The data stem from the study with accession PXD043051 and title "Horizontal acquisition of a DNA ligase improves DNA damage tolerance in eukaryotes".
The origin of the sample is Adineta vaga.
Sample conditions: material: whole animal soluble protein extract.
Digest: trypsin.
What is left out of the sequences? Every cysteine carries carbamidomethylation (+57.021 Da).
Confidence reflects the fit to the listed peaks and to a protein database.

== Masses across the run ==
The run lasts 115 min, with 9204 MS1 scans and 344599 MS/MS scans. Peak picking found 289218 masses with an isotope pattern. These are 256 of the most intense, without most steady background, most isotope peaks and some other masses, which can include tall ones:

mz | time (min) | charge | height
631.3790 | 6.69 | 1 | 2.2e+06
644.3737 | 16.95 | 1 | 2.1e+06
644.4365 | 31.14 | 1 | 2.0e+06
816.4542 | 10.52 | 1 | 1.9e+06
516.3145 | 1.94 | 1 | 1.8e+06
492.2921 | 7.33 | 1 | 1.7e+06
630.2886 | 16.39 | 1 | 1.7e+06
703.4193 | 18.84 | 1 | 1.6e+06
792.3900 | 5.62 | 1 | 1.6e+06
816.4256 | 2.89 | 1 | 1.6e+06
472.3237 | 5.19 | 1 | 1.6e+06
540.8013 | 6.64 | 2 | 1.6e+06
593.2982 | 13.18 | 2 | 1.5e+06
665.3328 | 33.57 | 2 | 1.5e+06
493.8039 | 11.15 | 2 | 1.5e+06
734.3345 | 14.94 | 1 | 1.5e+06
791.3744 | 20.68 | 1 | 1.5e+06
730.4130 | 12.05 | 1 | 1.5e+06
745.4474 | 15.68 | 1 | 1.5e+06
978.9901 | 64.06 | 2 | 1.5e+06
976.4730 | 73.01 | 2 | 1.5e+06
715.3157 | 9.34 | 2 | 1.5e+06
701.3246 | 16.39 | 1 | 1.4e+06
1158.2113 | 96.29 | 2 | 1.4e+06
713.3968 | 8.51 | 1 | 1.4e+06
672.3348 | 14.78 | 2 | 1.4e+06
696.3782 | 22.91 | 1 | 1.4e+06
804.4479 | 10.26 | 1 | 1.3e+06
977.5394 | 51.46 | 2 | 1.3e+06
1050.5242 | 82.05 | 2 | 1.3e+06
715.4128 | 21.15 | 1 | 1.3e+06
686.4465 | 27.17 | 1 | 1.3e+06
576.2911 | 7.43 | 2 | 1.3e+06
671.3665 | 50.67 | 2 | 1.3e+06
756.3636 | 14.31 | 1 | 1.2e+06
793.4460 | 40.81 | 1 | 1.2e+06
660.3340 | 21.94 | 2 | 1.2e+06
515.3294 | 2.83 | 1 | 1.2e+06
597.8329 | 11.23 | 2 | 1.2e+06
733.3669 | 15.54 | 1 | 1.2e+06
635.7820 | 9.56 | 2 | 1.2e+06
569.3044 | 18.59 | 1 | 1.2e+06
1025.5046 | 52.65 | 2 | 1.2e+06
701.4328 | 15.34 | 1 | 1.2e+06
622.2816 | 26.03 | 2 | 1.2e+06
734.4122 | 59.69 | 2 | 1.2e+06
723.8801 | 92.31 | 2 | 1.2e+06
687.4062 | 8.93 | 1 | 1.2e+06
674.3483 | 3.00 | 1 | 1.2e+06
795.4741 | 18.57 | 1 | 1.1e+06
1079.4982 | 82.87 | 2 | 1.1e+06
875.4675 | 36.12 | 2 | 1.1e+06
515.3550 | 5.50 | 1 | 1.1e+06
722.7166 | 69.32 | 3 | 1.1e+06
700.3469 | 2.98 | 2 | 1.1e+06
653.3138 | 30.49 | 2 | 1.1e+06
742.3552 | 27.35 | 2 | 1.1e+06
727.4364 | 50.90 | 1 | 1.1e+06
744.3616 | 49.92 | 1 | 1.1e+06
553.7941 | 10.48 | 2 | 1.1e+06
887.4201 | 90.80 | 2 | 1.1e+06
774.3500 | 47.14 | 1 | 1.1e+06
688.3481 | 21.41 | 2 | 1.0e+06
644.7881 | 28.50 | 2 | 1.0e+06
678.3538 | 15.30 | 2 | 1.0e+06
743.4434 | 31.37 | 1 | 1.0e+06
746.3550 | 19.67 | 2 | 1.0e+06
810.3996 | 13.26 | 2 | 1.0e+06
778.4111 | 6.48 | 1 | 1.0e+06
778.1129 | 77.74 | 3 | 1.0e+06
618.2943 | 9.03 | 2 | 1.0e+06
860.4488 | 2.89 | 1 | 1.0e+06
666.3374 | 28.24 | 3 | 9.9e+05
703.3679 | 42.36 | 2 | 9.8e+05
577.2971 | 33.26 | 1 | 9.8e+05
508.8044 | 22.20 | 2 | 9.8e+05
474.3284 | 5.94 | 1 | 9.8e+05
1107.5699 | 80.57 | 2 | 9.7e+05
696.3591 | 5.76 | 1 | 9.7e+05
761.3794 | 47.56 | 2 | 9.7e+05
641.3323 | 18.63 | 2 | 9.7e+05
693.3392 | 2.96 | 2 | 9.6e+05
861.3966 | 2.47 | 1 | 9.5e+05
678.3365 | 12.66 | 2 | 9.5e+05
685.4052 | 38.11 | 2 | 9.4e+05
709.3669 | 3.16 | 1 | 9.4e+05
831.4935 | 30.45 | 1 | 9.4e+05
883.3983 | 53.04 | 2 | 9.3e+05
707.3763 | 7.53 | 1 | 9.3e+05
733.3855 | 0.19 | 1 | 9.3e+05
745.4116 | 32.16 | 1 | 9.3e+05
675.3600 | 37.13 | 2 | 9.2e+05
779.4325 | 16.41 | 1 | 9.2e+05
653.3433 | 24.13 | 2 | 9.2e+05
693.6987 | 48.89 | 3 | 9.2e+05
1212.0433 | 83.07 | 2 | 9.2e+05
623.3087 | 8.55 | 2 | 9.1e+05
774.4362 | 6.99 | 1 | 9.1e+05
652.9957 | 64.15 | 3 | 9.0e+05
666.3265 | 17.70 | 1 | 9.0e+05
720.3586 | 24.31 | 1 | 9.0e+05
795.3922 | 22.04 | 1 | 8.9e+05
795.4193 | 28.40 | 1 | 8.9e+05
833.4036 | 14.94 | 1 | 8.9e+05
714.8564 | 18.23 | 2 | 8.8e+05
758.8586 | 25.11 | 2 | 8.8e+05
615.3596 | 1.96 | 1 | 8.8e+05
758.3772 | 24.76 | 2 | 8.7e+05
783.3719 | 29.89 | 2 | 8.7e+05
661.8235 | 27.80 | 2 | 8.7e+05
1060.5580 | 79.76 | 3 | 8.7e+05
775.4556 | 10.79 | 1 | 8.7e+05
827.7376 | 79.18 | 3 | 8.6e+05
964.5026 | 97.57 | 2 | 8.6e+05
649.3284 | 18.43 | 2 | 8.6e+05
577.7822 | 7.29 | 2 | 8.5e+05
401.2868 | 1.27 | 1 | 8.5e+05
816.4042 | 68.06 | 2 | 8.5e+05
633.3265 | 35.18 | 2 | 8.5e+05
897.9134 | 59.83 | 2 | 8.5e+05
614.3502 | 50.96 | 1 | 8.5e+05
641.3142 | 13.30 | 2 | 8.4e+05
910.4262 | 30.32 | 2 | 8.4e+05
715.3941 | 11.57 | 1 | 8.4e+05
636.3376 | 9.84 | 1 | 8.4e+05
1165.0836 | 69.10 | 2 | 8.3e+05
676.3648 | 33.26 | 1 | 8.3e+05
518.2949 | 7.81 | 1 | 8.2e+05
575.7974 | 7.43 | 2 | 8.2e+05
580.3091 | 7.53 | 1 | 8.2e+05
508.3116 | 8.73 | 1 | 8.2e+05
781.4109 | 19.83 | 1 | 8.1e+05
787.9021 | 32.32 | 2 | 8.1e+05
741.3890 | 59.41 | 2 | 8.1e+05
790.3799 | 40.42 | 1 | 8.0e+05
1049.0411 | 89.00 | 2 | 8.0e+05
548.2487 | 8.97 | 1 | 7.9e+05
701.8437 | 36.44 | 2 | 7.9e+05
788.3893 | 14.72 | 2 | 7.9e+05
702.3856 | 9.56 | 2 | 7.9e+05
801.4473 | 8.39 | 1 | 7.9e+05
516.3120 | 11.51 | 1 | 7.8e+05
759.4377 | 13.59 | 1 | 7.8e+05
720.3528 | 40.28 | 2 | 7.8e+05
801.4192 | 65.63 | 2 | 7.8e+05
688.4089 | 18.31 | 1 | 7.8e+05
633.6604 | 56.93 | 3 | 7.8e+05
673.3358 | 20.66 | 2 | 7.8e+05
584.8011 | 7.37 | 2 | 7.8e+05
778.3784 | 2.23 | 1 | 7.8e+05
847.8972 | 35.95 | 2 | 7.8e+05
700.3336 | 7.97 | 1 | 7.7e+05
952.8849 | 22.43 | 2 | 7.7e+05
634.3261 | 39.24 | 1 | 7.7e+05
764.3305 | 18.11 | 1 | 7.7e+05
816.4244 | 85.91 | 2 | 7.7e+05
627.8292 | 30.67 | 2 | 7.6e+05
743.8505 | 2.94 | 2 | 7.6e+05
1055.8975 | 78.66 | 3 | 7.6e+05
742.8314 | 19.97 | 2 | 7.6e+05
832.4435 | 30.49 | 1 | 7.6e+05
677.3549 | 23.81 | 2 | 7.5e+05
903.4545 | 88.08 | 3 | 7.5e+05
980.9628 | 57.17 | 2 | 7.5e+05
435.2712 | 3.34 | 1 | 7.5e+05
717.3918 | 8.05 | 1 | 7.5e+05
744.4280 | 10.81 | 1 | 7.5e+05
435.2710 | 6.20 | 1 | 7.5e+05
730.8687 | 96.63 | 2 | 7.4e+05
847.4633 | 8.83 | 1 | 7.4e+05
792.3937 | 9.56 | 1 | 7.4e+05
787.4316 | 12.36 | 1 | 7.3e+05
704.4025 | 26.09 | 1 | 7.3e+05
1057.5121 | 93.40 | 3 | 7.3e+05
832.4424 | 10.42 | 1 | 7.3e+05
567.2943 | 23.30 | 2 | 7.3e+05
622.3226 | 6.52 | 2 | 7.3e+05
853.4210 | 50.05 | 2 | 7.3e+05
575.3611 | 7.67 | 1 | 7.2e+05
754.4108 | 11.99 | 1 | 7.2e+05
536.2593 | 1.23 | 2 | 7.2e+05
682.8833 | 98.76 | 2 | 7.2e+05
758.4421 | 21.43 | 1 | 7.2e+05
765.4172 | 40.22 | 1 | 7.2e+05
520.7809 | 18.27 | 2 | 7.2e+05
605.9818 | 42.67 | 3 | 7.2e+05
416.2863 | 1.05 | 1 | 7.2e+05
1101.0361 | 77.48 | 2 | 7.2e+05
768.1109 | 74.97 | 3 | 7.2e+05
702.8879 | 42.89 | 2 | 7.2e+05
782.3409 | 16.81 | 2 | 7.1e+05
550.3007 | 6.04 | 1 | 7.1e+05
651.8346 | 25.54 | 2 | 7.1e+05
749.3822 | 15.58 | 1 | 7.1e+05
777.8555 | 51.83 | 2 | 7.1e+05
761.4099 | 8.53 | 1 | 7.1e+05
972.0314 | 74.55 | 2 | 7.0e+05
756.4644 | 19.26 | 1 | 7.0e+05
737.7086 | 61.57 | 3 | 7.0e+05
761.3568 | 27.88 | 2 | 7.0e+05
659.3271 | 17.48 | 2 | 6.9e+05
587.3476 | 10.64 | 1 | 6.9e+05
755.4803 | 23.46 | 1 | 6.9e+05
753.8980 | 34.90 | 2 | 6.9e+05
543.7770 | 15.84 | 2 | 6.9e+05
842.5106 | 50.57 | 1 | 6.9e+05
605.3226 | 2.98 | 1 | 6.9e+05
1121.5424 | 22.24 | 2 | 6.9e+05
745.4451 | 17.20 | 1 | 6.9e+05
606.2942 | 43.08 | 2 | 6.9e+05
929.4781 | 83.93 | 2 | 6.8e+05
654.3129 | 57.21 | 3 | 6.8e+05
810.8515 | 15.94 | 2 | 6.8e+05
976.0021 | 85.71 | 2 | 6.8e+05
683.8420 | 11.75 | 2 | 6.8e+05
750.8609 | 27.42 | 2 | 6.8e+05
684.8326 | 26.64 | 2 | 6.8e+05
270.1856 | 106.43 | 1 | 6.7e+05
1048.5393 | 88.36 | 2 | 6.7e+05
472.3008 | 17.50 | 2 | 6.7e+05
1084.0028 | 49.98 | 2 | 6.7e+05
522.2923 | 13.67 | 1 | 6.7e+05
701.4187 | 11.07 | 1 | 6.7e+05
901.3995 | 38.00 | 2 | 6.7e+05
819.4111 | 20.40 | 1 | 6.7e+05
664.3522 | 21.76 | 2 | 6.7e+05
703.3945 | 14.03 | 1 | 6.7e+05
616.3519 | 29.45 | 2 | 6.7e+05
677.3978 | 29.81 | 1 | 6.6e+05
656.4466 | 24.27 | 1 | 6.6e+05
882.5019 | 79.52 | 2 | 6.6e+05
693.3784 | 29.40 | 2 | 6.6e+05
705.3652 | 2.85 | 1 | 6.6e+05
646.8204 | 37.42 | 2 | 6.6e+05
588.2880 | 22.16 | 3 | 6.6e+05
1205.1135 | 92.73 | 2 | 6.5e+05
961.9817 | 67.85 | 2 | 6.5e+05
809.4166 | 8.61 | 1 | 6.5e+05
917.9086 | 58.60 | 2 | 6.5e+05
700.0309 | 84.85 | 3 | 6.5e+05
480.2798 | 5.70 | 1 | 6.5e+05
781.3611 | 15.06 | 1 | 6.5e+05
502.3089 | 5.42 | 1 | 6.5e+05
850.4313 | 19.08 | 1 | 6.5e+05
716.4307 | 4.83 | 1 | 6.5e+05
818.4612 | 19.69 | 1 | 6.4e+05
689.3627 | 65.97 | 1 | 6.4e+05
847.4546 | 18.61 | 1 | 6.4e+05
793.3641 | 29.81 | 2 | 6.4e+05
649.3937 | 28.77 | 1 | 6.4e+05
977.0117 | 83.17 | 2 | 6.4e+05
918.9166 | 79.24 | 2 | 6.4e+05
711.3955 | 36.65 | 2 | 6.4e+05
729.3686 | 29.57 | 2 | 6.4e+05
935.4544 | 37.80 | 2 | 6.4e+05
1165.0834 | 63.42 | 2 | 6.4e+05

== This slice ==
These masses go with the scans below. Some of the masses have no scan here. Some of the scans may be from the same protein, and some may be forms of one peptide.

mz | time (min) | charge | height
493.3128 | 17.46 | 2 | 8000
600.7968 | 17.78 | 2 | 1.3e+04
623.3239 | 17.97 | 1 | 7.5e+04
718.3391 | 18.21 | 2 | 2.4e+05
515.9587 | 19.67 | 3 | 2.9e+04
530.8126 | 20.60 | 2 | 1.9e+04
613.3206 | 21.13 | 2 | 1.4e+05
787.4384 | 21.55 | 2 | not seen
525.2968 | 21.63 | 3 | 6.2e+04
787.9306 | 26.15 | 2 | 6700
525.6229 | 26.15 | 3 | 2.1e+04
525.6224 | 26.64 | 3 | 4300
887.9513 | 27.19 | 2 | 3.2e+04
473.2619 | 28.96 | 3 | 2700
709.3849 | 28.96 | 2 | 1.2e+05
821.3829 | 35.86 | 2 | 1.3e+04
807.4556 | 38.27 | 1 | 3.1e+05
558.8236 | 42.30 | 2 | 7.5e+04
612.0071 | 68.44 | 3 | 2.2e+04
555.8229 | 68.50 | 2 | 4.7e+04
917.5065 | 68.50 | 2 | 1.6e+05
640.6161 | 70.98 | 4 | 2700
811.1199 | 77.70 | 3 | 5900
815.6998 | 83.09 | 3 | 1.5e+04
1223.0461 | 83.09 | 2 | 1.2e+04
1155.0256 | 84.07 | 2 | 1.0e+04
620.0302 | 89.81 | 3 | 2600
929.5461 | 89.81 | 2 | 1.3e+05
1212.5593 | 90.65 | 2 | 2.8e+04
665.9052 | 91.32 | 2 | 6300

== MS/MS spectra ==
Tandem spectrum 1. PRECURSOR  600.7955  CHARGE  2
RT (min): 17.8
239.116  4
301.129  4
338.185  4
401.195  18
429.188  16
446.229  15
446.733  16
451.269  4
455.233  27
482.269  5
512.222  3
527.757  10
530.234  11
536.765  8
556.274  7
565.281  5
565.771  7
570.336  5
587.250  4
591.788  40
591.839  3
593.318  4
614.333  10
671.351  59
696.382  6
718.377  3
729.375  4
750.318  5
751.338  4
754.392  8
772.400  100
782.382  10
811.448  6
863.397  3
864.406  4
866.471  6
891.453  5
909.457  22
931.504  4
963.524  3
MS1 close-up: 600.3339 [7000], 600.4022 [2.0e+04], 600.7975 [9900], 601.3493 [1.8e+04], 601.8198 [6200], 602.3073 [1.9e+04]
Potential peptides:
  AGYHTGYIYR 0.99
Peak identities: 239.116 internal-HT; 301.129 internal-YH; 338.185 y2; 401.195 a4; 429.188 b4; 446.229 y7-H2O++; 446.733 y7-H2O++ M+1; 451.269 y3; 455.233 y7++; 512.222 b5-H2O; 527.757 y8-H2O++; 530.234 b5; 536.765 y8++; 556.274 y9-H2O++; 565.281 y9++; 587.250 b6; 591.788 precursor-H2O++; 614.333 y4; 671.351 y5; 750.318 b7; 754.392 y6-H2O; 772.400 y6; 863.397 b8; 891.453 y7-H2O; 909.457 y7

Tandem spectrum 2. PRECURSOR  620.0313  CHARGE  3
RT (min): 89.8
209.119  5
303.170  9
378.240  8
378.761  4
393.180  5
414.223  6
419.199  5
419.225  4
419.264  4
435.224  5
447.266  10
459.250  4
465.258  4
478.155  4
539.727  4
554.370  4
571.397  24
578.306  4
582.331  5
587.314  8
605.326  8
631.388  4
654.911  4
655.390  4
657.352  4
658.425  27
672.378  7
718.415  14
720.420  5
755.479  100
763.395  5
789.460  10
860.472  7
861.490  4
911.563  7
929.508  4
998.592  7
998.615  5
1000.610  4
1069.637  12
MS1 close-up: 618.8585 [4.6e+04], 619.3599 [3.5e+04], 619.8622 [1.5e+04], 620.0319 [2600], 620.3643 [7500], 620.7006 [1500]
Potential peptides:
  YALVSALAASGVPSLVLAR 0.99
Peak identities: 378.240 y7++; 419.264 y8-NH3++; 447.266 b4; 554.370 y5-NH3; 571.397 y5; 587.314 b6-H2O; 605.326 b6; 658.425 y6; 718.415 b7; 755.479 y7; 789.460 b8; 860.472 b9; 911.563 y9; 929.508 b10-H2O; 998.592 y10; 1069.637 y11

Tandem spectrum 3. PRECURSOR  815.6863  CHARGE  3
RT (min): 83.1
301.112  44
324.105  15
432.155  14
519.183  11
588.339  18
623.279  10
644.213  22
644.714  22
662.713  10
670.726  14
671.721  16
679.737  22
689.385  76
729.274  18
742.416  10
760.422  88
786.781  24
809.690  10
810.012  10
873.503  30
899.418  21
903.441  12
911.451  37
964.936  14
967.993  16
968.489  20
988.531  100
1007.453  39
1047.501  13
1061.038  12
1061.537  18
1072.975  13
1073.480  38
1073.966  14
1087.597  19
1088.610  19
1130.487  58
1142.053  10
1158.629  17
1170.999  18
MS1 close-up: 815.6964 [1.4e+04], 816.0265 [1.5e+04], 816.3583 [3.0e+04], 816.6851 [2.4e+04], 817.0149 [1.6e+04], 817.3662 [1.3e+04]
Potential peptides:
  NADMSEDMQQDAVDIATQALEK with a sodium ion in place of a proton (+21.982 Da); the site is not settled 0.90
Peak identities: 301.112 b3; 432.155 b4; 519.183 b5; 588.339 y5; 689.385 y6; 742.416 y7-H2O; 760.422 y7; 809.690 precursor-H2O+++; 810.012 precursor-NH3+++; 873.503 y8; 899.418 y16++; 988.531 y9; 1007.453 y18++; 1072.975 y19++; 1087.597 y10; 1130.487 y20++; 1158.629 y11

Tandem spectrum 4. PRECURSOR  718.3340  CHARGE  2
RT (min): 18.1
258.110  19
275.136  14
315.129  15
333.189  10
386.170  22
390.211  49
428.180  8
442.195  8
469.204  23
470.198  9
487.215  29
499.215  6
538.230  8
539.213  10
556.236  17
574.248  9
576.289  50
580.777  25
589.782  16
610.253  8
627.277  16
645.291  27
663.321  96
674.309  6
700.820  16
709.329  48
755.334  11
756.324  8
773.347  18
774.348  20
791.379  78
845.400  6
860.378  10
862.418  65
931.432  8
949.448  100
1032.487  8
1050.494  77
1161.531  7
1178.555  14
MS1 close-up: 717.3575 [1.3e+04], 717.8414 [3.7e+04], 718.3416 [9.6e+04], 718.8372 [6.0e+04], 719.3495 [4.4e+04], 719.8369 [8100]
Potential peptides:
  AGEQTSAQSWGTGR 0.99
Peak identities: 258.110 b3; 315.129 internal-GEQ; 333.189 y3; 386.170 b4; 390.211 y4; 469.204 b5-H2O; 487.215 b5; 556.236 b6-H2O; 574.248 b6; 576.289 y5; 580.777 y11-H2O++; 589.782 y11++; 627.277 b7-H2O; 645.291 b7; 663.321 y6; 709.329 precursor-H2O++; 755.334 b8-H2O; 756.324 b8-NH3; 773.347 b8; 774.348 y7-NH3; 791.379 y7; 845.400 y8-NH3; 860.378 b9; 862.418 y8; 931.432 y9-H2O; 949.448 y9; 1032.487 y10-H2O; 1050.494 y10; 1161.531 y11-NH3; 1178.555 y11

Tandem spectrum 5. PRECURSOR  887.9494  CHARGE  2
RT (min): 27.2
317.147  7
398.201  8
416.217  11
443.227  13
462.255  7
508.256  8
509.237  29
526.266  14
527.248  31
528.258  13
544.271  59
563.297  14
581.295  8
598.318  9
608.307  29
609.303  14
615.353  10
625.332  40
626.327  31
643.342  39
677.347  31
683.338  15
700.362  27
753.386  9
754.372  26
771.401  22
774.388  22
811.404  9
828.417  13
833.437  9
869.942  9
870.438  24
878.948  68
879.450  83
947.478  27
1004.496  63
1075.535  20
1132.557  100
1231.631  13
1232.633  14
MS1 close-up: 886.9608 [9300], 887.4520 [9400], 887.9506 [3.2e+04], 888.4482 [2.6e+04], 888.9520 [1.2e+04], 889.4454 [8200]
Potential peptides:
  QVTNTVGAGGGGVNTTDVK 0.99
Peak identities: 317.147 internal-TNT; 416.217 internal-VTNT; 443.227 b4; 462.255 y4; 526.266 b5-H2O; 527.248 b5-NH3; 544.271 b5; 563.297 y5; 625.332 b6-H2O; 643.342 b6; 677.347 y6; 683.338 b7-NH3; 700.362 b7; 753.386 b8-H2O; 754.372 b8-NH3; 771.401 b8; 774.388 y17++; 811.404 b9-NH3; 828.417 b9; 833.437 y8; 878.948 precursor-H2O++; 879.450 precursor-NH3++; 947.478 y10; 1004.496 y11; 1075.535 y12; 1132.557 y13; 1231.631 y14; 1232.633 y14 M+1

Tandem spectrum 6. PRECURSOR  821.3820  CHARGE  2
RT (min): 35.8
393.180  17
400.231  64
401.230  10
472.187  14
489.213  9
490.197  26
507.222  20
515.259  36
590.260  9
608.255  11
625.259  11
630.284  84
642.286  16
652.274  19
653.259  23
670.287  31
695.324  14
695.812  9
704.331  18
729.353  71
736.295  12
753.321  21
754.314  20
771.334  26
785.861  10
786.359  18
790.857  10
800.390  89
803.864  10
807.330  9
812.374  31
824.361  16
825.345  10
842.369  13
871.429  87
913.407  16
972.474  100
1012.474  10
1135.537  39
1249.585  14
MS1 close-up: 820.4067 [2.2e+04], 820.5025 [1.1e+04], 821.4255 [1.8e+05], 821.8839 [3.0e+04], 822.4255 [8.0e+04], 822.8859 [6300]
Potential peptides: unidentified

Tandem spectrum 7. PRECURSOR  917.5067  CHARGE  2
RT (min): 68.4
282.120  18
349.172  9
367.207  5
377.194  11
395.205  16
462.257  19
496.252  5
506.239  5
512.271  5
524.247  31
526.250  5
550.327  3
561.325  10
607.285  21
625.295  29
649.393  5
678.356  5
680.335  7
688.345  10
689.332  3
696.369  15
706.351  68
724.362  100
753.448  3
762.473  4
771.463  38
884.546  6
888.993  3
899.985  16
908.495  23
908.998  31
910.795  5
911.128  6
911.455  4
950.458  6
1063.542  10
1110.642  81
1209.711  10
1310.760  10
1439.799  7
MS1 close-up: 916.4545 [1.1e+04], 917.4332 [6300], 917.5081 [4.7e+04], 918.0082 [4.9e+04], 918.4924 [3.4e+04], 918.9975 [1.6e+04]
Potential peptides:
  GHSIETVPEIPLVLSDK 0.99
Peak identities: 282.120 b3; 349.172 y3; 367.207 a4; 377.194 b4-H2O; 395.205 b4; 462.257 y4; 496.252 a5; 506.239 b5-H2O; 524.247 b5; 550.327 internal-PEIPL; 561.325 y5; 607.285 b6-H2O; 625.295 b6; 649.393 internal-PEIPLV; 696.369 a7; 706.351 b7-H2O; 724.362 b7; 753.448 y7-H2O; 771.463 y7; 884.546 y8; 888.993 y16++; 908.495 precursor-H2O++; 908.998 precursor-NH3++; 950.458 b9; 1063.542 b10; 1110.642 y10; 1209.711 y11; 1310.760 y12; 1439.799 y13

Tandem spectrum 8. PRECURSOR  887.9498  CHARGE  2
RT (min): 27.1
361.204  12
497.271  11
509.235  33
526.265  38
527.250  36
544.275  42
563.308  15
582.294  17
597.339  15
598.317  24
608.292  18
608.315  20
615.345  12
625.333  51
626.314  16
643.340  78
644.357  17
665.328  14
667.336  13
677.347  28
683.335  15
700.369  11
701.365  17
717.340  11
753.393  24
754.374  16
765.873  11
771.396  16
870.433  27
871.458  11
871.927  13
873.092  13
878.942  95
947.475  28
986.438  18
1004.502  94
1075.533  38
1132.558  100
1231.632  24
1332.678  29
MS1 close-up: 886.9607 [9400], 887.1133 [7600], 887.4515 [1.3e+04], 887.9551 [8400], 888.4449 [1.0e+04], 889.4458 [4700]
Same precursor as scan 5 and at about the same time. Recurring here: that scan's b8, y5, y6, y10, y11, y12, y13 and y14.
Potential peptides:
  QVTNTVGAGGGGVNTTDVK 0.99
Peak identities: 361.204 y3; 526.265 b5-H2O; 527.250 b5-NH3; 544.275 b5; 563.308 y5; 615.345 a6; 625.333 b6-H2O; 626.314 b6-NH3; 643.340 b6; 677.347 y6; 683.335 b7-NH3; 700.369 b7; 753.393 b8-H2O; 754.374 b8-NH3; 765.873 y17-NH3++; 771.396 b8; 878.942 precursor-H2O++; 947.475 y10; 1004.502 y11; 1075.533 y12; 1132.558 y13; 1231.632 y14; 1332.678 y15

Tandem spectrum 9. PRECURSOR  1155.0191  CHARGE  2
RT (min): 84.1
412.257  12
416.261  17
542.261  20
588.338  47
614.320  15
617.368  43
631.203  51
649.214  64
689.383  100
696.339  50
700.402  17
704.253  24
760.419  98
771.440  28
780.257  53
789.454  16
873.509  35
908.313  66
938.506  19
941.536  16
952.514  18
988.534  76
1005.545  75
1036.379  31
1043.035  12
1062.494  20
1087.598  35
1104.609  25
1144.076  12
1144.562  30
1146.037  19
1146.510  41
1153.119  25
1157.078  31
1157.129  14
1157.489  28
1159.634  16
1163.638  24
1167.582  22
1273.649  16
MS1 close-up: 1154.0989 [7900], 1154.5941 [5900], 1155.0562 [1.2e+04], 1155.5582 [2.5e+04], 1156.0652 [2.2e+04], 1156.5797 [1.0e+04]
Relative to scan 3, the neutral mass is about 136.01 Da lighter. The peaks in common include that scan's y5, y6, y7, y8, y9 and y10.
Potential peptides:
  ADMSEDMQQDAVDIATQALEK 0.99
Peak identities: 588.338 y5; 631.203 b6-H2O; 649.214 b6; 689.383 y6; 760.419 y7; 780.257 b7; 873.509 y8; 908.313 b8; 988.534 y9; 1036.379 b9; 1087.598 y10; 1146.510 precursor-NH3++; 1273.649 y12

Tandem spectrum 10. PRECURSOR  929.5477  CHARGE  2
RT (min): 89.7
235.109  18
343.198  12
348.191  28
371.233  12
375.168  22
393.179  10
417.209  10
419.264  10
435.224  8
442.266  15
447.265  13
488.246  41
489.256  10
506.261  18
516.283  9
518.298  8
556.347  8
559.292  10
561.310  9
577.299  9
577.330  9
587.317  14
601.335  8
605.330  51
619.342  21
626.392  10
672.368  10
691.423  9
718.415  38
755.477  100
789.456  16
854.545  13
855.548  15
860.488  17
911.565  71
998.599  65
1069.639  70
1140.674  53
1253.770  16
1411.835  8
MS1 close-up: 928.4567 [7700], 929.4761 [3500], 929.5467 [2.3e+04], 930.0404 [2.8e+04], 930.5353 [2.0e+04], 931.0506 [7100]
The same neutral mass as scan 2, at another charge and at about the same time. Recurring here: scan 2's b6, b7, b8, b9, y7, y9, y10 and y11.
Potential peptides:
  YALVSALAASGVPSLVLAR 0.99
Peak identities: 235.109 b2; 343.198 internal-SALA; 348.191 b3; 371.233 internal-ALVS; 419.264 a4; 447.265 b4; 516.283 b5-H2O; 587.317 b6-H2O; 605.330 b6; 718.415 b7; 755.477 y7; 789.456 b8; 854.545 y8; 860.488 b9; 911.565 y9; 998.599 y10; 1069.639 y11; 1140.674 y12; 1253.770 y13; 1411.835 y15

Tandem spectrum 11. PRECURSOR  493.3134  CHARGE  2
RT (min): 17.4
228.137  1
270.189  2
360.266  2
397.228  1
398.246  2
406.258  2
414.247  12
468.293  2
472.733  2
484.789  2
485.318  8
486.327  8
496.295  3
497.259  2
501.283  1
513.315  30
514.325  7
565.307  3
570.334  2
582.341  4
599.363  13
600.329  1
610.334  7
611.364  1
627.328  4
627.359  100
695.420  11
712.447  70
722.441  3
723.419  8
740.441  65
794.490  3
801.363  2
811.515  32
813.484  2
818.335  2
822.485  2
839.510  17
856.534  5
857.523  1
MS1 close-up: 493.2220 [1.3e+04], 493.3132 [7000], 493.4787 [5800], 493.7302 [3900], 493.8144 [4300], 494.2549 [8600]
Potential peptides:
  RLSGVNLVK 0.99
Peak identities: 270.189 b2; 406.258 y8-H2O++; 414.247 b4; 485.318 a5; 513.315 b5; 599.363 a6; 610.334 b6-NH3; 627.359 b6; 712.447 a7; 723.419 b7-NH3; 740.441 b7; 811.515 a8; 822.485 b8-NH3; 839.510 b8

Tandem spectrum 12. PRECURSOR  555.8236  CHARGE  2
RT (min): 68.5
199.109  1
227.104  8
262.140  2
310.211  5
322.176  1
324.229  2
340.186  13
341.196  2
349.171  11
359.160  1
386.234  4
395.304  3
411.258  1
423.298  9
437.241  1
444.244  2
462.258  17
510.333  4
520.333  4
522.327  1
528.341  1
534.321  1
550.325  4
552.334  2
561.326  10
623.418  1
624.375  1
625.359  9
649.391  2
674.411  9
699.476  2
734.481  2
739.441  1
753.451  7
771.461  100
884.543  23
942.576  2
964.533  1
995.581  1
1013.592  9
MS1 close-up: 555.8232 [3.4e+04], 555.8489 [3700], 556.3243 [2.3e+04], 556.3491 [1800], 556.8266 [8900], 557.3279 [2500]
Against scan 7, this peptide measures about 723.37 Da lighter. The two peak together, so the shorter may have broken off the longer in the ion source. Shared peaks include scan 7's y3, y4, y5, y7 and y8.
Potential peptides:
  PEIPLVLSDK 0.99
Peak identities: 199.109 a2; 227.104 b2; 262.140 y2; 310.211 internal-PLV; 322.176 b3-H2O; 324.229 internal-IPL; 340.186 b3; 349.171 y3; 386.234 y7++; 423.298 internal-IPLV; 437.241 b4; 444.244 y4-H2O; 462.258 y4; 522.327 a5; 550.325 b5; 561.326 y5; 625.359 internal-PLVLSD; 649.391 b6; 674.411 y6; 753.451 y7-H2O; 771.461 y7; 884.543 y8; 964.533 b9; 995.581 y9-H2O; 1013.592 y9

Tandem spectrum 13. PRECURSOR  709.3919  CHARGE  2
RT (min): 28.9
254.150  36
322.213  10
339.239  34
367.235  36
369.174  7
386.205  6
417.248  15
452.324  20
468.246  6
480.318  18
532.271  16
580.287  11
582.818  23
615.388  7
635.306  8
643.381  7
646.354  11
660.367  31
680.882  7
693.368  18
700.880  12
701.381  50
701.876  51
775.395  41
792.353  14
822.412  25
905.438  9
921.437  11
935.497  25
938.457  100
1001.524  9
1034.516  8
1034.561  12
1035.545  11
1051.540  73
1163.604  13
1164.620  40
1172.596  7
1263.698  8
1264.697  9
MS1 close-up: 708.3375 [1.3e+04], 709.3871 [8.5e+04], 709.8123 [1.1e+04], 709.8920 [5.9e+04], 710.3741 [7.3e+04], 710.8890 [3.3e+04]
Potential peptides:
  GPVIIYDKDNGVK 0.99
Peak identities: 254.150 b3; 339.239 a4; 367.235 b4; 417.248 y4; 452.324 a5; 480.318 b5; 532.271 y5; 582.818 y10++; 615.388 a6; 643.381 b6; 660.367 y6; 680.882 y12++; 700.880 precursor-NH3++; 775.395 y7; 921.437 y8-NH3; 938.457 y8; 1001.524 b9; 1034.516 y9-NH3; 1051.540 y9; 1164.620 y10; 1172.596 b11; 1263.698 y11; 1264.697 y11 M+1

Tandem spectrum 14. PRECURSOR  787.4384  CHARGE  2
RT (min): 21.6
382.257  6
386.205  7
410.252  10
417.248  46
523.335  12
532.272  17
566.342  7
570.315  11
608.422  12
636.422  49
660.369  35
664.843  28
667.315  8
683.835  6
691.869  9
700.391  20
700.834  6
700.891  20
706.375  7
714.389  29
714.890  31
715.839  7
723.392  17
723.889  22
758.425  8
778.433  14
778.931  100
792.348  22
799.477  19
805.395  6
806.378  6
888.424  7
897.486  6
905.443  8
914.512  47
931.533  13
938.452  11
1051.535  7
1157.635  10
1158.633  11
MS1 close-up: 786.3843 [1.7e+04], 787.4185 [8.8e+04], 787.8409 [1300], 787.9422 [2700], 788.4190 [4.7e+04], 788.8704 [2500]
Compared with scan 13, the neutral mass is about 156.09 Da heavier. Shared peaks include that scan's y4, y5, y6, y8 and y9. Moved by the same mass: that scan's b3 to 410.252 (b4 here), b4 to 523.335 (b5 here), b5 to 636.422 (b6 here), b6 to 799.477 (b7 here), b9 to 1157.635 (b10 here).
Potential peptides:
  RGPVIIYDKDNGVK 0.99
Peak identities: 382.257 a4; 410.252 b4; 417.248 y4; 523.335 b5; 532.272 y5; 570.315 b10-H2O++; 608.422 a6; 636.422 b6; 660.369 y6; 664.843 b12++; 700.391 y13-H2O++; 700.891 y13-H2O++ M+1; 714.389 b13++; 714.890 b13++ M+1; 778.433 precursor-H2O++; 778.931 precursor-NH3++; 799.477 b7; 897.486 b8-NH3; 914.512 b8; 938.452 y8; 1051.535 y9; 1157.635 b10; 1158.633 b10 M+1

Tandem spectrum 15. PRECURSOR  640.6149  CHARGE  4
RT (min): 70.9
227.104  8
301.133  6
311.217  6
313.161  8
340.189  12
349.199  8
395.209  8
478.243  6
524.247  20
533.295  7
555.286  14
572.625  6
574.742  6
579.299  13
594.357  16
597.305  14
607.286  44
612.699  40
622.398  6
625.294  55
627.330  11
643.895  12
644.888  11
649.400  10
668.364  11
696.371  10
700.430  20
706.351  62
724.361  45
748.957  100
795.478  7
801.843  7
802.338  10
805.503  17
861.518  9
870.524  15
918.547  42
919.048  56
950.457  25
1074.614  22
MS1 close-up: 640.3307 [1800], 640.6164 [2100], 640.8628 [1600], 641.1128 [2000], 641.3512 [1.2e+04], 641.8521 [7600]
Potential peptides: not identified

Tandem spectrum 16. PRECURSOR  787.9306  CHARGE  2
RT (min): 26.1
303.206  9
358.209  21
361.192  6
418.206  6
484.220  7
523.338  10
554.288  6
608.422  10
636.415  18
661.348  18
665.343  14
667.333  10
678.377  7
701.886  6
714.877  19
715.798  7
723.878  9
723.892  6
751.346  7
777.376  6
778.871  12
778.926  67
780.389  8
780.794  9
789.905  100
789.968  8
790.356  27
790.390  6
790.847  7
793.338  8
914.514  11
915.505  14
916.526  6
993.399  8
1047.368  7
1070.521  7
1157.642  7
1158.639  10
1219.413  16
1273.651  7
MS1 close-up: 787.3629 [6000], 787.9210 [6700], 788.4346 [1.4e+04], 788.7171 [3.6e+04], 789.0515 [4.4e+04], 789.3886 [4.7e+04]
Relative to scan 14, the neutral mass is about 0.98 Da heavier. The peaks in common include that scan's b5, b6, b8 and b10. Moved by the same mass, divided by the ion's charge: scan 14's b12++ to 665.343, b13++ to 714.877, y6 to 661.348.
Potential peptides:
  RGPVIIYDKDN[+0.9840]GVK 0.98
Peak identities: 303.206 y3; 523.338 b5; 608.422 a6; 636.415 b6; 661.348 y6; 665.343 b12++; 714.877 b13++; 778.926 precursor-H2O++; 914.514 b8; 1157.642 b10; 1158.639 b10 M+1

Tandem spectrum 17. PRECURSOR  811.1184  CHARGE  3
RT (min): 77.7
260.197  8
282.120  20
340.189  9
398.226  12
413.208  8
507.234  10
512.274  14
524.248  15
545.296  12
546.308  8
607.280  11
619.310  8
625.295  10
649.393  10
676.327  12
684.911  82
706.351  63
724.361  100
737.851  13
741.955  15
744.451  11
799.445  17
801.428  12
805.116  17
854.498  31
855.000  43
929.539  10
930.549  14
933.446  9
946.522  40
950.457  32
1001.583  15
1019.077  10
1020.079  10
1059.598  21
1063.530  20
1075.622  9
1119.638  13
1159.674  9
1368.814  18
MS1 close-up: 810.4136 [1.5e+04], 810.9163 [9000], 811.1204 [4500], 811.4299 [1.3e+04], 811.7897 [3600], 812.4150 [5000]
Compared with scan 7, this peptide measures about 597.33 Da heavier. The peaks in common include scan 7's b3, b5, b6, b7, b9 and b10. Shifted by that mass: scan 7's y3 to 946.522 (y8 here), y4 to 1059.598 (y9 here), y7 to 1368.814 (y12 here).
Potential peptides:
  GHSIETVPEIPLVLSDKIQDLK 0.75
  GHSIETVPEIPLVLTDKVQDIK 0.25
Peak identities (top candidate): 260.197 y2; 282.120 b3; 340.189 internal-PEI; 524.248 b5; 607.280 b6-H2O; 625.295 b6; 649.393 internal-PEIPLV; 684.911 y12++; 706.351 b7-H2O; 724.361 b7; 805.116 precursor-H2O+++; 854.498 y15++; 855.000 y15++ M+1; 946.522 y8; 950.457 b9; 1019.077 y18++; 1059.598 y9; 1063.530 b10; 1075.622 y19++; 1368.814 y12

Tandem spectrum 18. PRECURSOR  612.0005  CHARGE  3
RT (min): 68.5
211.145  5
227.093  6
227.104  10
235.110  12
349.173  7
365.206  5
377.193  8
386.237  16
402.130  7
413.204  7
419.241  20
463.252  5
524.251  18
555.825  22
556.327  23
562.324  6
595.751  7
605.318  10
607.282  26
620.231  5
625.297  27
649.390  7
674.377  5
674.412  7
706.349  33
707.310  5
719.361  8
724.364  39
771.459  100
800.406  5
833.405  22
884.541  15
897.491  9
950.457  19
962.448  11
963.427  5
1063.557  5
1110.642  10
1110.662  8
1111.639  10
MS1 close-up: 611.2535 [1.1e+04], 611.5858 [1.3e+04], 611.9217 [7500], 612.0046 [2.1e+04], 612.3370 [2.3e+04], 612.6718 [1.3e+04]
Same neutral mass as scan 7, at another charge and at about the same time. Recurring here: that scan's b6, b7, b9, b10, y3, y7, y8 and y10.
Potential peptides:
  GHSIETVPEIPLVLSDK 0.90
Peak identities: 211.145 internal-IP; 227.104 internal-PE; 349.173 y3; 377.193 b4-H2O; 386.237 y7++; 524.251 b5; 555.825 y10++; 556.327 y10++ M+1; 607.282 b6-H2O; 625.297 b6; 649.390 internal-PEIPLV; 674.412 y6; 706.349 b7-H2O; 724.364 b7; 771.459 y7; 884.541 y8; 950.457 b9; 1063.557 b10; 1110.642 y10; 1111.639 y10 M+1

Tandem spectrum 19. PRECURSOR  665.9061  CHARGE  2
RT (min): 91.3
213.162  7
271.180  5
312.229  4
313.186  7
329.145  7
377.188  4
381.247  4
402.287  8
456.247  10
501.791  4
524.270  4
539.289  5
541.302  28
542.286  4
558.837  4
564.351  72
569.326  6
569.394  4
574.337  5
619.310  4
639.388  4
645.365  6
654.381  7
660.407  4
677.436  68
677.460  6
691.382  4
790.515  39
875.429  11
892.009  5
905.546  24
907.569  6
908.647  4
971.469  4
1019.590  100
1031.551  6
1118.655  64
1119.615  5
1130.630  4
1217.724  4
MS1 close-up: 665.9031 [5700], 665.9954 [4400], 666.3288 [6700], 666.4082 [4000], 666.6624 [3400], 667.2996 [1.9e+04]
Potential peptides:
  IVVNDILYLLR 0.99
Peak identities: 213.162 b2; 271.180 y2-NH3; 312.229 b3; 313.186 internal-VVN; 329.145 internal-VND; 456.247 internal-NDIL; 501.791 y8-NH3++; 524.270 b5-NH3; 541.302 b5; 564.351 y4; 654.381 b6; 660.407 y5-NH3; 677.436 y5; 790.515 y6; 905.546 y7; 1019.590 y8; 1118.655 y9; 1217.724 y10

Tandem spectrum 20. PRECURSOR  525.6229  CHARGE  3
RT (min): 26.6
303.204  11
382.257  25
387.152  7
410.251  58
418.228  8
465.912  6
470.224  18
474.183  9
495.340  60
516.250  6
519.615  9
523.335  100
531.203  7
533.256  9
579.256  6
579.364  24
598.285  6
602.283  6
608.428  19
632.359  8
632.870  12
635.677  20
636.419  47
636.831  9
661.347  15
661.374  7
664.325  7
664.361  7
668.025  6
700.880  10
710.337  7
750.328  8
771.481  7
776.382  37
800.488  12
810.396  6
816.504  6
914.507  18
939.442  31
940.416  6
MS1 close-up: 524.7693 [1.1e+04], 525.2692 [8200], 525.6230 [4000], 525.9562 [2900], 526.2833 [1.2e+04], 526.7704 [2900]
The same neutral mass as scan 16, in a different charge state and at about the same time. The peaks in common include that scan's b5, b6, b8, y3 and y6.
Potential peptides:
  RGPVIIYDKDN[+0.9840]GVK 0.99
Peak identities: 303.204 y3; 382.257 a4; 387.152 internal-DN[+0.9840]GV; 410.251 b4; 418.228 y4; 470.224 y8++; 474.183 internal-DKDN[+0.9840]; 495.340 a5; 519.615 precursor-H2O+++; 523.335 b5; 533.256 y5; 608.428 a6; 636.419 b6; 636.831 b11++; 661.347 y6; 700.880 y13-H2O++; 776.382 y7; 914.507 b8; 939.442 y8

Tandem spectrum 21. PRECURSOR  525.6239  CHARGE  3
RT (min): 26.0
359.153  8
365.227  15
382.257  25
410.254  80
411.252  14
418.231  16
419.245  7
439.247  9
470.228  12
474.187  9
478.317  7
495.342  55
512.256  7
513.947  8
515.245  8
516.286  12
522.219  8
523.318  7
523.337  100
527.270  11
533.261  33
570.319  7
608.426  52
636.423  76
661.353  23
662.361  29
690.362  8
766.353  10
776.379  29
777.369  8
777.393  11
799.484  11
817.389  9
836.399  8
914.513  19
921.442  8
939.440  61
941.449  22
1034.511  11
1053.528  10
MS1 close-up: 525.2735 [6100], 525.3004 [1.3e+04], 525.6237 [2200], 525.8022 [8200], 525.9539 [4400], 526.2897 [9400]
The same precursor as scan 20. Recurring here: that scan's b6, b8, y4, y5, y6, y7, y8 and y8++.
Potential peptides:
  RGPVIIYDKDN[+0.9840]GVK 0.95
Peak identities: 382.257 a4; 410.254 b4; 418.231 y4; 470.228 y8++; 474.187 internal-DKDN[+0.9840]; 495.342 a5; 515.245 y5-H2O; 522.219 internal-YDKD; 523.337 b5; 533.261 y5; 570.319 b10-H2O++; 608.426 a6; 636.423 b6; 661.353 y6; 776.379 y7; 799.484 b7; 914.513 b8; 921.442 y8-H2O; 939.440 y8; 1034.511 y9-H2O

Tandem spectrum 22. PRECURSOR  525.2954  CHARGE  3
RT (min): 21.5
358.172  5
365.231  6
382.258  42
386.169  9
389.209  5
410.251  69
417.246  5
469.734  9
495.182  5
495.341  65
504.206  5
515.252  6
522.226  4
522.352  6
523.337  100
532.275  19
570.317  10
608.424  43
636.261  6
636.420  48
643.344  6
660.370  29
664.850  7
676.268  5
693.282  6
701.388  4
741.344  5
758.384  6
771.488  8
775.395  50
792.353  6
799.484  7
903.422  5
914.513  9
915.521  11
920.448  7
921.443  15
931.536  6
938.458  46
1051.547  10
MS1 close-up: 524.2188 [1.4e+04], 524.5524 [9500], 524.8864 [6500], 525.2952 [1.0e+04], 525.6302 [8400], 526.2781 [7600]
The same neutral mass as scan 14, at another charge and at about the same time. Shared peaks include scan 14's b7, b8, b12++, y4, y5, y6, y8 and y9.
Potential peptides:
  RGPVIIYDKDNGVK 0.99
Peak identities: 358.172 internal-KDN; 382.258 a4; 386.169 internal-DNGV; 410.251 b4; 417.246 y4; 469.734 y8++; 495.341 a5; 515.252 y5-NH3; 523.337 b5; 532.275 y5; 570.317 b10-H2O++; 608.424 a6; 636.420 b6; 643.344 y6-NH3; 660.370 y6; 664.850 b12++; 701.388 internal-PVIIYD; 771.488 a7; 775.395 y7; 799.484 b7; 914.513 b8; 920.448 y8-H2O; 938.458 y8; 1051.547 y9

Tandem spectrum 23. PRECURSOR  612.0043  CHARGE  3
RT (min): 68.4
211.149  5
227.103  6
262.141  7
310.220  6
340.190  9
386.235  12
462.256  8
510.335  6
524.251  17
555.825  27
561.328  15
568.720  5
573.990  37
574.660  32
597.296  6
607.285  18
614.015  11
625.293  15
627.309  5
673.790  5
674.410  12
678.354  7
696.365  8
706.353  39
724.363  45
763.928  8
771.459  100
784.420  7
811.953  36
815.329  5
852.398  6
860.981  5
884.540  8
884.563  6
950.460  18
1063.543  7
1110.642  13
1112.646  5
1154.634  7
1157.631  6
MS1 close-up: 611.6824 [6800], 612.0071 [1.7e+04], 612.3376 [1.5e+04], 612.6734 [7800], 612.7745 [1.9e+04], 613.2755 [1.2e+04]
The same neutral mass as scan 7, in a different charge state and at about the same time. Recurring here: scan 7's b7, b9, b10, y4, y5, y7, y8 and y10.
Potential peptides:
  GHSIETVPEIPLVLSDK 0.99
Peak identities: 227.103 internal-PE; 262.141 y2; 340.190 internal-PEI; 386.235 y7++; 462.256 y4; 524.251 b5; 555.825 y10++; 561.328 y5; 597.296 a6; 607.285 b6-H2O; 625.293 b6; 674.410 y6; 696.365 a7; 706.353 b7-H2O; 724.363 b7; 771.459 y7; 811.953 y15-NH3++; 884.540 y8; 950.460 b9; 1063.543 b10; 1110.642 y10

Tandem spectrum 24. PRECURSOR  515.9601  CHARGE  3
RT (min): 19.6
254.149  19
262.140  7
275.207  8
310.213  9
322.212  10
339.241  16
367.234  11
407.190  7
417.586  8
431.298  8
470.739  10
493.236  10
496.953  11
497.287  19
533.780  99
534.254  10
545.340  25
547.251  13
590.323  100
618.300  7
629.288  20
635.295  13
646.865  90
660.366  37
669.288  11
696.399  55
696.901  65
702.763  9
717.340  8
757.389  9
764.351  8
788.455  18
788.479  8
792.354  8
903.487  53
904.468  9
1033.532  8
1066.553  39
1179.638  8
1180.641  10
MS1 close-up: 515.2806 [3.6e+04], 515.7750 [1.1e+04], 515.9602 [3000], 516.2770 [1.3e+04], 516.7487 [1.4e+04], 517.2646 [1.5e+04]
Against scan 13, the neutral mass is about 128.09 Da heavier. Shared peaks include that scan's b3 and b4. Shifted by that mass: scan 13's y4 to 545.340 (y5 here), y5 to 660.366 (y6 here), y6 to 788.455 (y7 here), y7 to 903.487 (y8 here), y8 to 1066.553 (y9 here).
Potential peptides:
  GPVIIYDKDNGVKK 0.99
Peak identities: 254.149 b3; 275.207 y2; 310.213 internal-PVI; 339.241 a4; 367.234 b4; 407.190 internal-YDK; 431.298 y4; 496.953 y13+++; 497.287 y13+++ M+1; 533.780 y9++; 545.340 y5; 590.323 y10++; 646.865 y11++; 660.366 y6; 696.399 y12++; 696.901 y12++ M+1; 788.455 y7; 903.487 y8; 1066.553 y9; 1179.638 y10; 1180.641 y10 M+1

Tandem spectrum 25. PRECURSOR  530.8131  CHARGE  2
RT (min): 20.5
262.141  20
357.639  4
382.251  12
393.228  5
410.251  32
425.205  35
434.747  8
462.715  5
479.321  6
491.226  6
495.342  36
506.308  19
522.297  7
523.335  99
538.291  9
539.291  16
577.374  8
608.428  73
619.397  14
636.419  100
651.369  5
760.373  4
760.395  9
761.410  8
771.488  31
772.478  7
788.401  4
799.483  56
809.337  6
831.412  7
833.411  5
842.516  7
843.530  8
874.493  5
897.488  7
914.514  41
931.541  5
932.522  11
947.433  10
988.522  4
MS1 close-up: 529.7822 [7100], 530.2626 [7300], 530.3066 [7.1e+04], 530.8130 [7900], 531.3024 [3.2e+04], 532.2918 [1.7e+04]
Relative to scan 14, the neutral mass is about 513.25 Da lighter. Shared peaks include that scan's b4, b5, b6, b7 and b8. Moved by the same mass: that scan's y8 to 425.205 (y3 here), y9 to 538.291 (y4 here).
Potential peptides:
  RGPVIIYDK 0.99
Peak identities: 262.141 y2; 393.228 b4-NH3; 410.251 b4; 425.205 y3; 495.342 a5; 506.308 b5-NH3; 522.297 precursor-NH3++; 523.335 b5; 538.291 y4; 608.428 a6; 619.397 b6-NH3; 636.419 b6; 651.369 y5; 771.488 a7; 799.483 b7; 897.488 b8-NH3; 914.514 b8

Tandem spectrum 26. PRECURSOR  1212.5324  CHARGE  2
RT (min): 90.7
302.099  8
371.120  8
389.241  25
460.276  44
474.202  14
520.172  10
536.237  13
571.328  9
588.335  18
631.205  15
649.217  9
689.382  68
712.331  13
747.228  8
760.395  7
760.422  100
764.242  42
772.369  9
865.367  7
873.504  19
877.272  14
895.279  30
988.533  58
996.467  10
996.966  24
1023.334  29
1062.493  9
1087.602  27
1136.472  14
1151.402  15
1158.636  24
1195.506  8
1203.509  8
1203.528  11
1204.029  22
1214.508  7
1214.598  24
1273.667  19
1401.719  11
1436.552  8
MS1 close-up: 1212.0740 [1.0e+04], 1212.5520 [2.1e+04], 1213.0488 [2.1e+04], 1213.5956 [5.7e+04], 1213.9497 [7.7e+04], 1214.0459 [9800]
Against scan 3, the neutral mass is about 20.99 Da lighter. Shared peaks include that scan's y5, y6, y7, y8, y9, y10 and y11.
Potential peptides:
  N[+0.9840]ADMSEDMQQDAVDIATQALEK 0.99
Peak identities: 302.099 b3; 389.241 y3; 460.276 y4; 520.172 b5; 588.335 y5; 631.205 b6-H2O; 649.217 b6; 689.382 y6; 760.422 y7; 764.242 b7; 873.504 y8; 877.272 b8-H2O; 895.279 b8; 988.533 y9; 996.467 y18++; 1023.334 b9; 1087.602 y10; 1151.402 b10; 1158.636 y11; 1203.528 precursor-H2O++; 1204.029 precursor-NH3++; 1273.667 y12; 1401.719 y13

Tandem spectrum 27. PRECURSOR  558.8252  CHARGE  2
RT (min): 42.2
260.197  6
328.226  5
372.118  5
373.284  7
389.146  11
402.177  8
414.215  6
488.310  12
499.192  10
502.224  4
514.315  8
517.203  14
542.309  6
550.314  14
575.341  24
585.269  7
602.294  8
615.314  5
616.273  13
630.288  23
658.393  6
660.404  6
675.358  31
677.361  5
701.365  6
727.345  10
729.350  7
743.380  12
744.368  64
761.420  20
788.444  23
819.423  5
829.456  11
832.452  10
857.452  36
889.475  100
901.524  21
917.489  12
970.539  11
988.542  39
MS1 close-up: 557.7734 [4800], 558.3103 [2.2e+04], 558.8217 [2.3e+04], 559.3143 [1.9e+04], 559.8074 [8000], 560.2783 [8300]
Potential peptides:
  KVGAWSDILK 0.99
Peak identities: 260.197 y2; 373.284 y3; 389.146 internal-WSD; 402.177 internal-GAWS; 414.215 internal-VGAW; 488.310 y4; 514.315 a5; 542.309 b5; 550.314 precursor-NH3++; 575.341 y5; 727.345 b7-NH3; 744.368 b7; 761.420 y6; 829.456 a8; 832.452 y7; 857.452 b8; 889.475 y8; 970.539 b9; 988.542 y9

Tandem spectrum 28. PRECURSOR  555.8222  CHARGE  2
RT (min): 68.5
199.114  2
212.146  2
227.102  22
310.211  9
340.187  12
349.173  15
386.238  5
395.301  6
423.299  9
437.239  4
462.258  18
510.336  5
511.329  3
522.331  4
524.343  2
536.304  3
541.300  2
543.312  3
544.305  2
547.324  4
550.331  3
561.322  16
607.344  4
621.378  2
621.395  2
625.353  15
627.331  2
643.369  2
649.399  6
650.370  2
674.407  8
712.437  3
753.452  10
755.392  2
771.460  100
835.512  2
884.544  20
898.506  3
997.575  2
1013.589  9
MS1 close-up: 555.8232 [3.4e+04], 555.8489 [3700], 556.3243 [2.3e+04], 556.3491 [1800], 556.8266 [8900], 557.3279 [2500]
Same precursor as scan 12 and at about the same time. Recurring here: scan 12's y3, y4, y5, y6, y7, y7++, y8 and y9.
Potential peptides:
  PEIPLVLSDK 0.99
Peak identities: 227.102 b2; 310.211 internal-PLV; 340.187 b3; 349.173 y3; 386.238 y7++; 423.299 internal-IPLV; 437.239 b4; 462.258 y4; 522.331 a5; 543.312 y5-H2O; 544.305 y5-NH3; 550.331 b5; 561.322 y5; 621.395 a6; 625.353 internal-PLVLSD; 649.399 b6; 674.407 y6; 753.452 y7-H2O; 771.460 y7; 884.544 y8; 1013.589 y9

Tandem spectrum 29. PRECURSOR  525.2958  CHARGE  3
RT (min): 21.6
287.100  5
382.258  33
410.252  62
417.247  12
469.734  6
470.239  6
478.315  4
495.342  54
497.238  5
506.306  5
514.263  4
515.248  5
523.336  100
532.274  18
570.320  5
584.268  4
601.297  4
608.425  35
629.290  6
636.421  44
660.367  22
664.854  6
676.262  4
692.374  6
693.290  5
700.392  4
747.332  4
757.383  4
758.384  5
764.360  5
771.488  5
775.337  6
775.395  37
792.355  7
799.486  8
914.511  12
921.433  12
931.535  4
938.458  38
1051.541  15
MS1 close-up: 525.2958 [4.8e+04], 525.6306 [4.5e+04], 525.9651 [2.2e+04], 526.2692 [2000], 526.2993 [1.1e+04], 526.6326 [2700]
The same precursor as scan 22 and at about the same time. Shared peaks include scan 22's b12++, y4, y5, y6, y7, y8, y8++ and y9.
Potential peptides:
  RGPVIIYDKDNGVK 0.99
Peak identities: 287.100 internal-DNG; 382.258 a4; 410.252 b4; 417.247 y4; 469.734 y8++; 470.239 y8++ M+1; 495.342 a5; 506.306 b5-NH3; 514.263 y5-H2O; 515.248 y5-NH3; 523.336 b5; 532.274 y5; 570.320 b10-H2O++; 608.425 a6; 636.421 b6; 660.367 y6; 664.854 b12++; 757.383 y7-H2O; 771.488 a7; 775.395 y7; 799.486 b7; 914.511 b8; 921.433 y8-NH3; 938.458 y8; 1051.541 y9

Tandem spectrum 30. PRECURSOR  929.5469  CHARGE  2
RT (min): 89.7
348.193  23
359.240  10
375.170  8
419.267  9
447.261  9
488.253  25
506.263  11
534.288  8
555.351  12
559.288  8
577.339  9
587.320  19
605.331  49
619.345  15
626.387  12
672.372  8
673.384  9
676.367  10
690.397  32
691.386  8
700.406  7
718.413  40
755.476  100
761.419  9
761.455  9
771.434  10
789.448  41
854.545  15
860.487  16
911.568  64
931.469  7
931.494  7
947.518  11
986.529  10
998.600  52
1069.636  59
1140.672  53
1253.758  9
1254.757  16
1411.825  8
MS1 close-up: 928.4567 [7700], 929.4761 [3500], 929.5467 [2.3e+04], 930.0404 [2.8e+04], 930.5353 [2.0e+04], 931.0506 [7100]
Same precursor as scan 10 and at about the same time. The peaks in common include scan 10's y7, y8, y9, y10, y11, y12, y13 and y15.
Potential peptides:
  YALVSALAASGVPSLVLAR 0.99
Peak identities: 348.193 b3; 359.240 y3; 419.267 a4; 447.261 b4; 534.288 b5; 587.320 b6-H2O; 605.331 b6; 700.406 b7-H2O; 718.413 b7; 755.476 y7; 761.455 a8; 771.434 b8-H2O; 789.448 b8; 854.545 y8; 860.487 b9; 911.568 y9; 947.518 b10; 986.529 b11-H2O; 998.600 y10; 1069.636 y11; 1140.672 y12; 1253.758 y13; 1411.825 y15

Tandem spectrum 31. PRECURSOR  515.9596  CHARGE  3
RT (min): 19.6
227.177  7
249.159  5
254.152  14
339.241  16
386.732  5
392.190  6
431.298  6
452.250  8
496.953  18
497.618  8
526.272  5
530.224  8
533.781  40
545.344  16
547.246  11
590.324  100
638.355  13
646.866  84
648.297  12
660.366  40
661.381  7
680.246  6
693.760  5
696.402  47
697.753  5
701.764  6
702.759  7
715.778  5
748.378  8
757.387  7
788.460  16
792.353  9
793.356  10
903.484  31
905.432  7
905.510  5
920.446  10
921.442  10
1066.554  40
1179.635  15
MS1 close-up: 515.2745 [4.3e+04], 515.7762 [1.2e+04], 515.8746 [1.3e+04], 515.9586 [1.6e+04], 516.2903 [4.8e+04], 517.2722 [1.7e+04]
The same precursor as scan 24 and at about the same time. Shared peaks include that scan's y8, y9, y9++, y10, y10++, y11++, y12++ and y13+++.
Potential peptides:
  GPVIIYDKDNGVKK 0.99
Peak identities: 227.177 internal-II; 254.152 b3; 431.298 y4; 452.250 y8++; 496.953 y13+++; 533.781 y9++; 545.344 y5; 590.324 y10++; 638.355 y11-NH3++; 646.866 y11++; 660.366 y6; 696.402 y12++; 788.460 y7; 903.484 y8; 1066.554 y9; 1179.635 y10

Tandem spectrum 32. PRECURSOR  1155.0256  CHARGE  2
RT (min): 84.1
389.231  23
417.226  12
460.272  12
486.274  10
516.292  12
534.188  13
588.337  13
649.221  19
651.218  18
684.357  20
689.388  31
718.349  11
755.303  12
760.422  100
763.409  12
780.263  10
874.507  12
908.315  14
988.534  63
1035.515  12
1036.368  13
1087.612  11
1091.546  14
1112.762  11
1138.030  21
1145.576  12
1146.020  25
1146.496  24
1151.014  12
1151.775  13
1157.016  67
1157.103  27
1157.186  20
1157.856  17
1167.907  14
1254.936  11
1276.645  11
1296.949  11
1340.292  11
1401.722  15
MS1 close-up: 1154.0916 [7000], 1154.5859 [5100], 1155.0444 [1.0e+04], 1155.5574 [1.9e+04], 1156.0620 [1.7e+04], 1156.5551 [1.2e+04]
The same precursor as scan 9 and at about the same time. Recurring here: that scan's b7, b8, b9, y5, y6, y7, y9 and y10.
Potential peptides:
  ADMSEDMQQDAVDIATQALEK 0.99
Peak identities: 460.272 y4; 534.188 b5; 588.337 y5; 649.221 b6; 689.388 y6; 760.422 y7; 780.263 b7; 908.315 b8; 988.534 y9; 1036.368 b9; 1087.612 y10; 1146.020 precursor-H2O++; 1146.496 precursor-NH3++; 1401.722 y13

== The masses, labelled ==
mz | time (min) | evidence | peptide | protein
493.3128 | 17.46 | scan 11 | RLSGVNLVK | a variant or close relative of Large ribosomal subunit protein uL4 C-terminal domain-containing protein (A0A816GQN3)
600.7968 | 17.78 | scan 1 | AGYHTGYIYR | Class II aldolase/adducin N-terminal domain-containing protein (A0A815LUA8)
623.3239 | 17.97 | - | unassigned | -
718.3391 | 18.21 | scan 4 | AGEQTSAQSWGTGR | a variant or close relative of Large ribosomal subunit protein uL4 C-terminal domain-containing protein (A0A816GQN3)
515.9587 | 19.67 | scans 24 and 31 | GPVIIYDKDNGVKK | Large ribosomal subunit protein uL4 C-terminal domain-containing protein (A0A816GQN3)
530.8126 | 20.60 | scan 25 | RGPVIIYDK | Large ribosomal subunit protein uL4 C-terminal domain-containing protein (A0A816GQN3)
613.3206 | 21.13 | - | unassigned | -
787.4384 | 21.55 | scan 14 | RGPVIIYDKDNGVK | Large ribosomal subunit protein uL4 C-terminal domain-containing protein (A0A816GQN3)
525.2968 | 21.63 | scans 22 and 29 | RGPVIIYDKDNGVK | Large ribosomal subunit protein uL4 C-terminal domain-containing protein (A0A816GQN3)
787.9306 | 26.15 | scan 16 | RGPVIIYDKDN[+0.9840]GVK | Large ribosomal subunit protein uL4 C-terminal domain-containing protein (A0A816GQN3)
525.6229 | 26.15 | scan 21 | RGPVIIYDKDN[+0.9840]GVK | Large ribosomal subunit protein uL4 C-terminal domain-containing protein (A0A816GQN3)
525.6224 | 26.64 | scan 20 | RGPVIIYDKDN[+0.9840]GVK | Large ribosomal subunit protein uL4 C-terminal domain-containing protein (A0A816GQN3)
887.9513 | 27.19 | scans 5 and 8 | QVTNTVGAGGGGVNTTDVK | Class II aldolase/adducin N-terminal domain-containing protein (A0A815LUA8)
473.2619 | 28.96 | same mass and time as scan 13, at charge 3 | GPVIIYDKDNGVK | Large ribosomal subunit protein uL4 C-terminal domain-containing protein (A0A816GQN3)
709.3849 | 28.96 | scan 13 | GPVIIYDKDNGVK | Large ribosomal subunit protein uL4 C-terminal domain-containing protein (A0A816GQN3)
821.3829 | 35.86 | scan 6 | unassigned | -
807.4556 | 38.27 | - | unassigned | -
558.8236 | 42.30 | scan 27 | KVGAWSDILK | Large ribosomal subunit protein uL4 C-terminal domain-containing protein (A0A816GQN3)
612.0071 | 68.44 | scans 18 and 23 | GHSIETVPEIPLVLSDK | Large ribosomal subunit protein uL4 C-terminal domain-containing protein (A0A816GQN3)
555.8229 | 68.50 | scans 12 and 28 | PEIPLVLSDK | Large ribosomal subunit protein uL4 C-terminal domain-containing protein (A0A816GQN3)
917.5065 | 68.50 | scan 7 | GHSIETVPEIPLVLSDK | Large ribosomal subunit protein uL4 C-terminal domain-containing protein (A0A816GQN3)
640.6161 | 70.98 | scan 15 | unassigned | -
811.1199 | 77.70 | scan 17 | GHSIETVPEIPLVLSDKIQDLK (uncertain) | a variant or close relative of Large ribosomal subunit protein uL4 C-terminal domain-containing protein (A0A816GQN3), if the peptide is right
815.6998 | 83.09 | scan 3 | NADMSEDMQQDAVDIATQALEK with a sodium ion in place of a proton (+21.982 Da); the site is not settled | G-protein coupled receptors family 1 profile domain-containing protein (A0A814PGN7)
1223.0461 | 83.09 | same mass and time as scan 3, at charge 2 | NADMSEDMQQDAVDIATQALEK with a sodium ion in place of a proton (+21.982 Da); the site is not settled | G-protein coupled receptors family 1 profile domain-containing protein (A0A814PGN7)
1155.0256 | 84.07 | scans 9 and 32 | ADMSEDMQQDAVDIATQALEK | G-protein coupled receptors family 1 profile domain-containing protein (A0A814PGN7)
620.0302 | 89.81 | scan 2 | YALVSALAASGVPSLVLAR | Large ribosomal subunit protein uL4 C-terminal domain-containing protein (A0A816GQN3)
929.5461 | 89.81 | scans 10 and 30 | YALVSALAASGVPSLVLAR | Large ribosomal subunit protein uL4 C-terminal domain-containing protein (A0A816GQN3)
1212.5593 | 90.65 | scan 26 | N[+0.9840]ADMSEDMQQDAVDIATQALEK | G-protein coupled receptors family 1 profile domain-containing protein (A0A814PGN7)
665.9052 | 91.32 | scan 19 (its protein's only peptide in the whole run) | IVVNDILYLLR | Transcription initiation factor TFIID subunit 13 (A0A814E3C8) (rests on one peptide)

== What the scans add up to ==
- Scans 1, 5 and 8: 2 peptides of Class II aldolase/adducin N-terminal domain-containing protein (IZO911_LOCUS40331, A0A815LUA8, Adineta steineri). These scans cover residues 272-290 and 308-317 of its 327 residues.
- Scans 2, 4, 7, 10, 11, 12, 13, 14, 16, 18, 20, 21, 22, 23, 24, 25, 27, 28, 29, 30 and 31: 10 peptides of Large ribosomal subunit protein uL4 C-terminal domain-containing protein (XAT740_LOCUS59915, A0A816GQN3, Adineta ricciae) or of its close relatives. Scan 17 may belong here too.
- Scans 3, 9, 26 and 32: 2 peptides of G-protein coupled receptors family 1 profile domain-containing protein (XAT740_LOCUS18622, A0A814PGN7, Adineta ricciae). These scans cover residues 319-340 of its 398 residues.